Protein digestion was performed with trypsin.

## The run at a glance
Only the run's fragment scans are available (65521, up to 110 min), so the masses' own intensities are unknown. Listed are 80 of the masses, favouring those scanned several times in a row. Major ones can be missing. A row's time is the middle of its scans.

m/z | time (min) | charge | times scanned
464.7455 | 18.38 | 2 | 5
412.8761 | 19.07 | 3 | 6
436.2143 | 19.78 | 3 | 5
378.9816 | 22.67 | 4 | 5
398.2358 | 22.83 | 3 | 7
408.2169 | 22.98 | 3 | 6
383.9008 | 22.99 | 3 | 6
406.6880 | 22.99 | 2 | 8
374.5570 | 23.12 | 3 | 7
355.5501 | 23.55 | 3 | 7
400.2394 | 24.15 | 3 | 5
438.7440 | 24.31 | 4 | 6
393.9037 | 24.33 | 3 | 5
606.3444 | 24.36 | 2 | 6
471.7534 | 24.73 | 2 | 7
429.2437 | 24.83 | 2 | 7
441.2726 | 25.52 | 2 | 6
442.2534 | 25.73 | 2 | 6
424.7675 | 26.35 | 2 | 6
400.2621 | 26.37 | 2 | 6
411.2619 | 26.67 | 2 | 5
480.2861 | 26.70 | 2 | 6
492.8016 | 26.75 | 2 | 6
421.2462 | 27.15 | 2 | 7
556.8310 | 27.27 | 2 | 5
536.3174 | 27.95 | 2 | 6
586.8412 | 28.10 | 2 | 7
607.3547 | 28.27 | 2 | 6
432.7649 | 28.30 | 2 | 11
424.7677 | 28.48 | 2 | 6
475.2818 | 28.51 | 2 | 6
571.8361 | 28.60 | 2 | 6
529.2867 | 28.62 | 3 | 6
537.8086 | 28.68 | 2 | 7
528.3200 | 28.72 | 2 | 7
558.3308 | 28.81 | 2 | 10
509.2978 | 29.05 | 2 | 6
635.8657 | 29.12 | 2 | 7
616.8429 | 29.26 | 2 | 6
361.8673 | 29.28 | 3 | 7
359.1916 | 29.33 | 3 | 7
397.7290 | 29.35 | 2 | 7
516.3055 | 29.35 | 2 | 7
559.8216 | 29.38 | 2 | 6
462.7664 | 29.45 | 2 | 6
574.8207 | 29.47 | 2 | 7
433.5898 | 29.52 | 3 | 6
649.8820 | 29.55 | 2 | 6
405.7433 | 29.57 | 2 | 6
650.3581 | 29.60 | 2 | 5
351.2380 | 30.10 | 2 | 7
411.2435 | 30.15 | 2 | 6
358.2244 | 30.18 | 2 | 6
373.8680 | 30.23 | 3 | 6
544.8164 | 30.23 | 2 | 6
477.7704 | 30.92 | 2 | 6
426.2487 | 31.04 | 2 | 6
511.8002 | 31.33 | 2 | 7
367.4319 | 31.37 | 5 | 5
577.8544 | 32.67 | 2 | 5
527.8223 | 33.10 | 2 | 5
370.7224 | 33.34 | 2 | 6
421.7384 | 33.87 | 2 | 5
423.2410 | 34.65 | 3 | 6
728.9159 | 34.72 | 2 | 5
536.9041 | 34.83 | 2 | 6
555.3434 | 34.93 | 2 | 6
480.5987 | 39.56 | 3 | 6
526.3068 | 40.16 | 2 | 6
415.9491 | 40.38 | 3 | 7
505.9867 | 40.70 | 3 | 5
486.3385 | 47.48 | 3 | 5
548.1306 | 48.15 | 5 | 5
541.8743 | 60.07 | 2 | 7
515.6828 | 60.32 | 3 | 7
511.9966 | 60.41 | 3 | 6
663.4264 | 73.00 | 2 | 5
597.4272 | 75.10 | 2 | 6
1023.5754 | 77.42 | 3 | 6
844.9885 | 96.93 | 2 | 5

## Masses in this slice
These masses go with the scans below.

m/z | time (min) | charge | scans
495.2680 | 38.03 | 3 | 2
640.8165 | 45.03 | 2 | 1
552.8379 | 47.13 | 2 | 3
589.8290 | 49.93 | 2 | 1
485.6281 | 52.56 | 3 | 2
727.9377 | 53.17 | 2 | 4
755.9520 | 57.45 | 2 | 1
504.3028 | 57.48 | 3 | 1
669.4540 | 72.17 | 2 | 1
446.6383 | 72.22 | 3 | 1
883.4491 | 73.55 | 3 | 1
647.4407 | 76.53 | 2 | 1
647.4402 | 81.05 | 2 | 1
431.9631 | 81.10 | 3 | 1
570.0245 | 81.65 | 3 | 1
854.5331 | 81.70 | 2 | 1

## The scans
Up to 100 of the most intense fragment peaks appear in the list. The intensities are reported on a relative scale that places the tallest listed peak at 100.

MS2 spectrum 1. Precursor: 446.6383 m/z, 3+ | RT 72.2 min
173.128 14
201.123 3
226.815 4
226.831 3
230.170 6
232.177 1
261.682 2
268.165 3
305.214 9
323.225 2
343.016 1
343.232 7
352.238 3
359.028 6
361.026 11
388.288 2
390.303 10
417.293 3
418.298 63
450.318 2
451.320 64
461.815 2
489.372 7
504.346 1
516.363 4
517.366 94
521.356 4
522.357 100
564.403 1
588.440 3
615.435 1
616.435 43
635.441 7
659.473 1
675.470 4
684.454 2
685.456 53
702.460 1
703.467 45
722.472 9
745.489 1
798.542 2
First choice: (tmtpro)-LVVSIAK(tmtpro) (98%)
Peak assignments: internal SI-CO 173.128, internal SI 201.123, y2^2 261.682, cleaved tag 305.214, a1 390.303, b1 418.298, y1 451.320, a2 489.372, y2-H2O 504.346, b2 517.366, y2 522.357, a3 588.440, b3 616.435, y3 635.441, a4 675.470, b4-H2O 685.456, b4 703.467, y4 722.472, b5-H2O 798.542

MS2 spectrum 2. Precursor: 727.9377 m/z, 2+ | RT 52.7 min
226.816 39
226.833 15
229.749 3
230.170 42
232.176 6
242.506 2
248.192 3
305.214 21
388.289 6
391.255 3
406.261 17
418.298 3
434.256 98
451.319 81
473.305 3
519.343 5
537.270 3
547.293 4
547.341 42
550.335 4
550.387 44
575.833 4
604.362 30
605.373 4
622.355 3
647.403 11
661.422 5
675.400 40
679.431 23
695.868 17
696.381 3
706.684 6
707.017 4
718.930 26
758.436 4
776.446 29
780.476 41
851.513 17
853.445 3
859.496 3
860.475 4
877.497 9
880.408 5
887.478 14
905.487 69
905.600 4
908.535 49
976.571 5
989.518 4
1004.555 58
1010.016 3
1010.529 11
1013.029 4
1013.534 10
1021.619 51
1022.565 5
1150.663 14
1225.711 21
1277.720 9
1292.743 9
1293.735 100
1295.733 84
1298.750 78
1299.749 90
First choice: (tmtpro)-ELGATEVK(tmtpro) (99%)
Peak assignments: cleaved tag 305.214, a1 406.261, b1 434.256, y1 451.319, a2 519.343, b2 547.341, y2 550.387, b3 604.362, a4 647.403, y3-H2O 661.422, b4 675.400, y3 679.431, precursor-H2O^2 718.930, b5-H2O 758.436, b5 776.446, y4 780.476, y5 851.513, a6 877.497, b6-H2O 887.478, b6 905.487, y6 908.535, b7 1004.555, y7 1021.619

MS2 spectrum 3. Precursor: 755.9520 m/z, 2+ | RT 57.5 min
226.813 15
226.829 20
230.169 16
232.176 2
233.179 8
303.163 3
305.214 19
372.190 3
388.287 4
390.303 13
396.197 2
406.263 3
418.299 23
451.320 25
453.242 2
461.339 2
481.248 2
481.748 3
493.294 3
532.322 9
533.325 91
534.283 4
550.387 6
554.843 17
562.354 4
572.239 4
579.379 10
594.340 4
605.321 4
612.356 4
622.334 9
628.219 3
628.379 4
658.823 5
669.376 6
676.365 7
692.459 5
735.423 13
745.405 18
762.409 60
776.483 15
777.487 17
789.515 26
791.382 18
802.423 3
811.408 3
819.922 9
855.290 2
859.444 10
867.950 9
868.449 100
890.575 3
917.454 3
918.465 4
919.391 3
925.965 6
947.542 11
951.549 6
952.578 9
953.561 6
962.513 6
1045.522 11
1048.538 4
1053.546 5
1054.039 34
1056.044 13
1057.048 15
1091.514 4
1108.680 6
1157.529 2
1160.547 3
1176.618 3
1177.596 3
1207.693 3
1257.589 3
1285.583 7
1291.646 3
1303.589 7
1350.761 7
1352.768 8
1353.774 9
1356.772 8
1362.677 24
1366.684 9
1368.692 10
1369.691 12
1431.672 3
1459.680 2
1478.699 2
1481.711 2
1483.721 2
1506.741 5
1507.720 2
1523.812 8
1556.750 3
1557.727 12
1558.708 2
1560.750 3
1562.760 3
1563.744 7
First choice: (tmtpro)-TSELPEVK(tmtpro) (90%)
Peak assignments: cleaved tag 305.214, b1 406.263, y1 451.320, b2 493.294, y2 550.387, a3 594.340, b3 622.334, b4 735.423, y4 776.483

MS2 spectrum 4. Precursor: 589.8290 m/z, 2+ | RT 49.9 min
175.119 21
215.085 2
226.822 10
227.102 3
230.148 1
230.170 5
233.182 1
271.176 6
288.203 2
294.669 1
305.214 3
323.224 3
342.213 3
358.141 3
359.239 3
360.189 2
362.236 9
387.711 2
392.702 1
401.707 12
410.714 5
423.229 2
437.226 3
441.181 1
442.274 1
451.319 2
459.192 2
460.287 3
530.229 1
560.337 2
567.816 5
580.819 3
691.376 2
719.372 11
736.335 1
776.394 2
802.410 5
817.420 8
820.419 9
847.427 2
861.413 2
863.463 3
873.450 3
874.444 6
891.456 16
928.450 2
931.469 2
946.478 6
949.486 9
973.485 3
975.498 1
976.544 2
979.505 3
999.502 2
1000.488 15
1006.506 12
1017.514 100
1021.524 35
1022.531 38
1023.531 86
First choice: (tmtpro)-GPEMTALR (99%)
Peak assignments: y1 175.119, y2-NH3 271.176, y2 288.203, cleaved tag 305.214, y3-NH3 342.213, internal PEM 358.141, y3 359.239, b1 362.236, y4-H2O 442.274, internal PEMT 459.192, y4 460.287, internal PEMTA 530.229, a3 560.337, precursor-H2O^2 580.819, a4 691.376, b4 719.372, b5-H2O 802.410, y7 817.420, b5 820.419, a6 863.463, b6-H2O 873.450, b6 891.456

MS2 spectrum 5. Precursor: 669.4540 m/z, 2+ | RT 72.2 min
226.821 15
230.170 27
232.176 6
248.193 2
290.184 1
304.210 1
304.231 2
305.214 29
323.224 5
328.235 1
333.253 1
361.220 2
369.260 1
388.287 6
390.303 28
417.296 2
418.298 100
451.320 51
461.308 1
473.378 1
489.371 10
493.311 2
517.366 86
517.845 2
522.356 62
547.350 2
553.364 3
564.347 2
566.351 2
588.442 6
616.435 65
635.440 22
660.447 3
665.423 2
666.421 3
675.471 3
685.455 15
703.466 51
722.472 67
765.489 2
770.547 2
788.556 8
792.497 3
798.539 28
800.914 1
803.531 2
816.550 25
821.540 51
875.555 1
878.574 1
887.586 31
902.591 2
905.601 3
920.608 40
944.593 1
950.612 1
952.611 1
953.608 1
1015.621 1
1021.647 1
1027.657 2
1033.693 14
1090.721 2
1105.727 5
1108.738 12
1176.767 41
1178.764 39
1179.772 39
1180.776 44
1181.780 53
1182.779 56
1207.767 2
The same neutral mass as scan 1, in a different charge state and at about the same time. The peaks in common include that scan's b1, b2, b3, b4, y1, y2, y3 and y4.
First choice: (tmtpro)-LVVSIAK(tmtpro) (99%)
Peak assignments: cleaved tag 305.214, a1 390.303, b1 418.298, y1 451.320, a2 489.371, b2 517.366, y2 522.356, a3 588.442, b3 616.435, y3 635.440, precursor-H2O^2 660.447, a4 675.471, b4-H2O 685.455, b4 703.466, y4 722.472, a5 788.556, b5-H2O 798.539, y5-H2O 803.531, b5 816.550, y5 821.540, b6 887.586, y6-H2O 902.591, y6 920.608

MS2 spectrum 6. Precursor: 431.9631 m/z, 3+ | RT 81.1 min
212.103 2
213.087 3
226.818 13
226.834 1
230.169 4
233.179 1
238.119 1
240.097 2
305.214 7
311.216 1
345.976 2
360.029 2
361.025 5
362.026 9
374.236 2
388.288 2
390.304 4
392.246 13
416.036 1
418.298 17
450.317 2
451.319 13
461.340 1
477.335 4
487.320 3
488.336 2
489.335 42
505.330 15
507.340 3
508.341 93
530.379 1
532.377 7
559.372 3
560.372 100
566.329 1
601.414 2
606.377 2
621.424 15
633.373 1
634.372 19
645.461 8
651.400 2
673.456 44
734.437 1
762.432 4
First choice: (tmtpro)-LAALIGK(tmtpro) (60%); or (tmtpro)-IAAIIGK(tmtpro) (35%)
Peak assignments (top candidate): cleaved tag 305.214, y3^2 311.216, a1 390.304, b1 418.298, y1 451.319, a2 461.340, b2 489.335, y2 508.341, a3 532.377, b3 560.372, y3 621.424, a4 645.461, b4 673.456

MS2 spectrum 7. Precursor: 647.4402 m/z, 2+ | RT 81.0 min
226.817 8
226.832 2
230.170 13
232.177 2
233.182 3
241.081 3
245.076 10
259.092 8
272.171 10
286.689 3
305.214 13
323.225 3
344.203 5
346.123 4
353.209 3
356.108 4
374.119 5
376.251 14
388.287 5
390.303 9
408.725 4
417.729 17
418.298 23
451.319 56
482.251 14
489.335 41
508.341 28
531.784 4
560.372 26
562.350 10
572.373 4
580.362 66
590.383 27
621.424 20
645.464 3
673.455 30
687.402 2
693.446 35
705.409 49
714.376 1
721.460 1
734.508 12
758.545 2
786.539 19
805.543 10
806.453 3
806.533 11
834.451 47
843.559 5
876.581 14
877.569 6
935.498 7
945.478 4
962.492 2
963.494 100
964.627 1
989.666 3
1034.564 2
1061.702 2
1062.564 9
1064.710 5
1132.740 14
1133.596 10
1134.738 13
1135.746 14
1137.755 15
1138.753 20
First choice: (tmtpro)-LAALIGK(tmtpro) (60%); or (tmtpro)-IAAIIGK(tmtpro) (35%)
Peak assignments (top candidate): cleaved tag 305.214, a1 390.303, b1 418.298, y1 451.319, b2 489.335, y2 508.341, b3 560.372, y3 621.424, a4 645.464, b4 673.455, y4 734.508, a5 758.545, b5 786.539, y5 805.543, b6 843.559, y6 876.581
Likely co-fragmented peptide: (tmtpro)-ALTDEEVALLEK(tmtpro), 3+, precursor 647.05. Ions: y2 580.362, b3 590.383, y3 693.446, b4 705.409, y4 806.533, b5 834.451, y5 877.569, b6 963.494, b7 1062.564, b8 1133.596

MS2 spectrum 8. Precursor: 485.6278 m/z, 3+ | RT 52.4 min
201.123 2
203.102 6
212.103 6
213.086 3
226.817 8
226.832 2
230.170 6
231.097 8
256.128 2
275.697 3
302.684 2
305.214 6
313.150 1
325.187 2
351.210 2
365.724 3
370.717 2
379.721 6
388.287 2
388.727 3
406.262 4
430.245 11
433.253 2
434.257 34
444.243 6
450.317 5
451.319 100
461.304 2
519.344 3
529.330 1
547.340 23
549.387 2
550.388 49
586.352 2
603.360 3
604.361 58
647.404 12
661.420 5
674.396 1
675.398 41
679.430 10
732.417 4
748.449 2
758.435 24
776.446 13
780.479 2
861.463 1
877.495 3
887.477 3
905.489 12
Same neutral mass as scan 2, at another charge and at about the same time. Shared peaks include scan 2's b3, b4, b5, b6, y1, y2, y3 and y4.
First choice: (tmtpro)-ELGATEVK(tmtpro) (99%)
Peak assignments: internal TE-CO 203.102, internal TE-H2O 213.086, internal TE 231.097, y2^2 275.697, cleaved tag 305.214, a1 406.262, b1 434.257, y1 451.319, a2 519.344, b2-H2O 529.330, b2 547.340, y2 550.388, b3-H2O 586.352, b3 604.361, a4 647.404, y3-H2O 661.420, b4 675.398, y3 679.430, a5 748.449, b5-H2O 758.435, b5 776.446, y4 780.479, a6 877.495, b6-H2O 887.477, b6 905.489

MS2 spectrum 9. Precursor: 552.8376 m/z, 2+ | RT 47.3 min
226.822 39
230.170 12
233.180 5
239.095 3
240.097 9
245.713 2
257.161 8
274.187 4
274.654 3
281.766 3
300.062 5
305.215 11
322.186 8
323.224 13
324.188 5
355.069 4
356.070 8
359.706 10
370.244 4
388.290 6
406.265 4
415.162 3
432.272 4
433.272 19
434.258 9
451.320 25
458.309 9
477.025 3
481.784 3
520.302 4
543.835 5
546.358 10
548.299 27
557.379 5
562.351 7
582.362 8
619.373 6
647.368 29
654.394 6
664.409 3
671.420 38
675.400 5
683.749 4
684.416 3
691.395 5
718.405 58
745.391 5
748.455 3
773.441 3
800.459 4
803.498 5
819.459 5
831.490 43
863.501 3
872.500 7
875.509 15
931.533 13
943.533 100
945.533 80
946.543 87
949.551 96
First choice: (tmtpro)-ENVALVR (95%)
Peak assignments: y2-NH3 257.161, y2 274.187, cleaved tag 305.215, y3-NH3 370.244, a1 406.265, b1 434.258, y4 458.309, a2 520.302, precursor-H2O^2 543.835, b2 548.299, y5 557.379, a3 619.373, b3 647.368, y6-NH3 654.394, y6 671.420, b4 718.405, a5 803.498, b5 831.490

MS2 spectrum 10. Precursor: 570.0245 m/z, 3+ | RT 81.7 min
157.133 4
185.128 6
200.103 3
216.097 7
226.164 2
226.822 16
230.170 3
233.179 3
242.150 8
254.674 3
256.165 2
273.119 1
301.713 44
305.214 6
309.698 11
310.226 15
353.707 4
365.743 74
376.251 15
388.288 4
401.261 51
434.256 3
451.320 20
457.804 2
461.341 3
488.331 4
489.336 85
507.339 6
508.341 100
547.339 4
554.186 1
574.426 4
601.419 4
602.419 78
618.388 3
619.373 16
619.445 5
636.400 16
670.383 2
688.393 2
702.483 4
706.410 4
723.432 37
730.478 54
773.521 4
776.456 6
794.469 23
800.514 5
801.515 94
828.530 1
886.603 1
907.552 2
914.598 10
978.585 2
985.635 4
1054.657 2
First choice: (tmtpro)-ALLQALASQGK(tmtpro) (99%)
Peak assignments: internal AL-CO 157.133, internal AL 185.128, internal QA 200.103, internal SQ 216.097, y1^2 226.164, internal LQ 242.150, y2^2 254.674, internal ALA 256.165, internal SQG 273.119, cleaved tag 305.214, y4-NH3^2 353.707, b1 376.251, y1 451.320, a2 461.341, b2 489.336, y2 508.341, a3 574.426, b3 602.419, y3-H2O 618.388, y3-NH3 619.373, y3 636.400, a4 702.483, y4-NH3 706.410, y4 723.432, b4 730.478, a5 773.521, y5-H2O 776.456, y5 794.469, b5 801.515, a6 886.603, y6 907.552, b6 914.598, y7 978.585, b7 985.635, b8-H2O 1054.657

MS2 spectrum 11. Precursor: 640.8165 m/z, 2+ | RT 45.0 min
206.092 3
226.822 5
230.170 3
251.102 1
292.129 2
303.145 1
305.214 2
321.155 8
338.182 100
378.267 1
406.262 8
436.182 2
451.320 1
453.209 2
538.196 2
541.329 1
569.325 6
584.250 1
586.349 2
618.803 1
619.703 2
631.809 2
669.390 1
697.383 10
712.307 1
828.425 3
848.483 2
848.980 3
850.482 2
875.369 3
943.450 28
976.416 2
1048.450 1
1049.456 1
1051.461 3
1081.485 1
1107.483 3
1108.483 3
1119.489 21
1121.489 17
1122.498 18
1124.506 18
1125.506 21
First choice: (tmtpro)-TYQMDYR (99%)
Peak assignments: internal YQ 292.129, cleaved tag 305.214, y2-NH3 321.155, y2 338.182, a1 378.267, b1 406.262, y3-NH3 436.182, y3 453.209, internal YQMD 538.196, a2 541.329, b2 569.325, y4 584.250, precursor-H2O^2 631.809, a3 669.390, b3 697.383, y5 712.307, b4 828.425, y6 875.369, b5 943.450

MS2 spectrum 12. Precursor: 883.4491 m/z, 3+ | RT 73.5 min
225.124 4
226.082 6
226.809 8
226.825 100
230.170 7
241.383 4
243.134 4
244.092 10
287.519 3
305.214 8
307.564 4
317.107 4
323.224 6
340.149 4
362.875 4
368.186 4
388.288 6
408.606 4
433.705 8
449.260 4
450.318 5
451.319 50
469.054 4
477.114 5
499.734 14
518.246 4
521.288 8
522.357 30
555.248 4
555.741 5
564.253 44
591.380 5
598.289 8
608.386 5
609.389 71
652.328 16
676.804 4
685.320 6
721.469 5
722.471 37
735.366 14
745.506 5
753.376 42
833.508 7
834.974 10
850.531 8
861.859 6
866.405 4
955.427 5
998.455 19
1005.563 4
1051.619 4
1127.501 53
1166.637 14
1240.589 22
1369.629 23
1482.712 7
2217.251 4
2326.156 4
First choice: (tmtpro)-SEMTMNEIEIDSNQLSAK(tmtpro) (99%)
Peak assignments: internal EI-H2O 225.124, internal NE-H2O 226.082, internal EI 243.134, internal NE 244.092, cleaved tag 305.214, internal DSN 317.107, y1 451.319, b2 521.288, y2 522.357, y3-H2O 591.380, y3 609.389, b3 652.328, y4 722.471, b4-H2O 735.366, b4 753.376, y5-NH3 833.508, y5 850.531, b5-H2O 866.405, b6 998.455, b7 1127.501, y8 1166.637, b8 1240.589, b9 1369.629, b10 1482.712

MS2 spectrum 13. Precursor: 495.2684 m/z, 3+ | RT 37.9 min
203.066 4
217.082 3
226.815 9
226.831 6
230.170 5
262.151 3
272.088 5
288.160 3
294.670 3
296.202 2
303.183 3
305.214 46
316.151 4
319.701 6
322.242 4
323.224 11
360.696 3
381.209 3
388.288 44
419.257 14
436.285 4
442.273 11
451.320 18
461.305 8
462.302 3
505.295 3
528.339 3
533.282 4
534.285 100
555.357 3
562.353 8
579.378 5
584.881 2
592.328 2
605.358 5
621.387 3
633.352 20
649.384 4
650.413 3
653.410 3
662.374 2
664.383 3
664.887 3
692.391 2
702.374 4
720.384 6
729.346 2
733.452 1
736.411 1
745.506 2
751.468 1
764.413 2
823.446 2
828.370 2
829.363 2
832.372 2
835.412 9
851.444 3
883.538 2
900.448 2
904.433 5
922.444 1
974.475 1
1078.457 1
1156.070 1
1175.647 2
First choice: (tmtpro)-NDVSDSE(-h2o)K(tmtpro) (80%); or (tmtpro)-NDVSDS(-h2o)EK(tmtpro) (10%)
Peak assignments (top candidate): internal SD 203.066, cleaved tag 305.214, b1 419.257, y1 451.320, b2 534.285, y2 562.353, a3 605.358, b3 633.352, y3 649.384, a4 692.391, b4-H2O 702.374, b4 720.384, y4 764.413, b5 835.412, y5 851.444, b6-H2O 904.433, b6 922.444

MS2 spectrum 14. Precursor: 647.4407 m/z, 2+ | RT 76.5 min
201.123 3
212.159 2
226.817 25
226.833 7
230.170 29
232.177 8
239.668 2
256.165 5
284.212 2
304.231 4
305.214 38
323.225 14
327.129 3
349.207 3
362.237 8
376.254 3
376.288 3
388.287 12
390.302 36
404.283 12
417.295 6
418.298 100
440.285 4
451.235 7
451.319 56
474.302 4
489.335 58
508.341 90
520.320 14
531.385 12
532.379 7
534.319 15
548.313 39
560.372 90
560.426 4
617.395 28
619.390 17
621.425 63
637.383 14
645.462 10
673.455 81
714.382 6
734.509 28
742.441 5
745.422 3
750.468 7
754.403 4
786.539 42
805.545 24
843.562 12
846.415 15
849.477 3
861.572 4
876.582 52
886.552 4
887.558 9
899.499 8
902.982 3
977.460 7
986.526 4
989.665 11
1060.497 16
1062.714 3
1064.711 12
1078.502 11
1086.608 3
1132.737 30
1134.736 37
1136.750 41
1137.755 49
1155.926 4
First choice: (tmtpro)-LAALIGK(tmtpro) (60%); or (tmtpro)-IAAIIGK(tmtpro) (35%)
Peak assignments (top candidate): internal AAL 256.165, cleaved tag 305.214, a1 390.302, b1 418.298, y1 451.319, b2 489.335, y2 508.341, a3 532.379, b3 560.372, y3 621.425, a4 645.462, b4 673.455, y4 734.509, b5 786.539, y5 805.545, b6 843.562, y6 876.582

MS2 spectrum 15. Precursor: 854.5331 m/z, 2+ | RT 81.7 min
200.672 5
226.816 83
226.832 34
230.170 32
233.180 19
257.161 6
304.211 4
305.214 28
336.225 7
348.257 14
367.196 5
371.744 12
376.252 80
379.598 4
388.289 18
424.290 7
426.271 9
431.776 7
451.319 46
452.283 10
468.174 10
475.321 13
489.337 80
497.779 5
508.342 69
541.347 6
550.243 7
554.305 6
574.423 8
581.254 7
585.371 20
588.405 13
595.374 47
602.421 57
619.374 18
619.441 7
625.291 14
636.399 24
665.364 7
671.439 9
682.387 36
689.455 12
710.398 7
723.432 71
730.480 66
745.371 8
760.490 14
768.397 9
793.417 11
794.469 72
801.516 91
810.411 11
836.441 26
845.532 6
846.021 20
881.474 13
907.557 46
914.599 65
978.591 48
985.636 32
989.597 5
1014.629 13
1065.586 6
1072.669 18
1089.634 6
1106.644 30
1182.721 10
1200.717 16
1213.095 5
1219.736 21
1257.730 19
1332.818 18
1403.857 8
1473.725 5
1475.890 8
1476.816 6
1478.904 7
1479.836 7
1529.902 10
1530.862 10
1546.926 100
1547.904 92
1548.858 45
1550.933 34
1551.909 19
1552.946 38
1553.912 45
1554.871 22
The same neutral mass as scan 10, in a different charge state and at about the same time. Recurring here: that scan's b7, y1, y2, y3, y4, y5, y6 and y7.
First choice: (tmtpro)-ALLQALASQGK(tmtpro) (99%)
Peak assignments: cleaved tag 305.214, a1 348.257, b1 376.252, internal LLQA 426.271, y1 451.319, b2 489.337, y2 508.342, a3 574.423, b3 602.421, y3-NH3 619.374, y3 636.399, y4 723.432, b4 730.480, y5 794.469, b5 801.516, precursor-H2O^2 845.532, precursor-NH3^2 846.021, y6 907.557, b6 914.599, y7 978.591, b7 985.636, b8 1072.669, y8 1106.644, b9-H2O 1182.721, b9 1200.717, y9 1219.736, y10 1332.818

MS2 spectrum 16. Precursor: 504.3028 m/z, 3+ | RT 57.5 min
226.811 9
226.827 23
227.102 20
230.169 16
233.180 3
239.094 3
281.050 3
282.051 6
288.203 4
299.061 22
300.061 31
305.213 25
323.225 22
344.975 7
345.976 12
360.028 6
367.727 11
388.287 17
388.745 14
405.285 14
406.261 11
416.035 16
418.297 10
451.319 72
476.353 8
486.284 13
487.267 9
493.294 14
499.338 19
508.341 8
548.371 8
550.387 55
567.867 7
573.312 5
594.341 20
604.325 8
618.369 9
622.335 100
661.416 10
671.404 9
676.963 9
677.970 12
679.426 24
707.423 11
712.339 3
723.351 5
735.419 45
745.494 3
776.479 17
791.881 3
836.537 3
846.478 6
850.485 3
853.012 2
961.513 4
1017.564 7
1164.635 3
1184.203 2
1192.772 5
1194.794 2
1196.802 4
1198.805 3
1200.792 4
Same neutral mass as scan 3, at another charge and at about the same time. The peaks in common include that scan's b1, b2, b3, b4, y1, y2 and y4.
First choice: (tmtpro)-TSELPEVK(tmtpro) (99%)
Peak assignments: internal PE 227.102, cleaved tag 305.213, y4^2 388.745, b1 406.261, y1 451.319, b2 493.294, y2 550.387, a3 594.341, b3-H2O 604.325, b3 622.335, y3-H2O 661.416, y3 679.426, a4 707.423, b4 735.419, y4 776.479, b6 961.513

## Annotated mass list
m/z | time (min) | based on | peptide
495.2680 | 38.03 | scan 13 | (tmtpro)-NDVSDSE(-h2o)K(tmtpro) (site uncertain)
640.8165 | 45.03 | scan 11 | (tmtpro)-TYQMDYR
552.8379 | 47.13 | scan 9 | (tmtpro)-ENVALVR
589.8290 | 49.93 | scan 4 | (tmtpro)-GPEMTALR
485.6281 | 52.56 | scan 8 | (tmtpro)-ELGATEVK(tmtpro)
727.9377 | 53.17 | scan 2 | (tmtpro)-ELGATEVK(tmtpro)
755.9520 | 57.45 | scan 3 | (tmtpro)-TSELPEVK(tmtpro)
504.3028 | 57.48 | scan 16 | (tmtpro)-TSELPEVK(tmtpro)
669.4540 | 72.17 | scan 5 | (tmtpro)-LVVSIAK(tmtpro)
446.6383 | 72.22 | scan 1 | (tmtpro)-LVVSIAK(tmtpro)
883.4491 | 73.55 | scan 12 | (tmtpro)-SEMTMNEIEIDSNQLSAK(tmtpro)
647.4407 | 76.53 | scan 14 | (tmtpro)-LAALIGK(tmtpro) (I or L uncertain)
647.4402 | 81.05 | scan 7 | (tmtpro)-LAALIGK(tmtpro) (I or L uncertain)
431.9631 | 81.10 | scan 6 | (tmtpro)-LAALIGK(tmtpro) (I or L uncertain)
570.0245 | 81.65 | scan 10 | (tmtpro)-ALLQALASQGK(tmtpro)
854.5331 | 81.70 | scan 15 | (tmtpro)-ALLQALASQGK(tmtpro)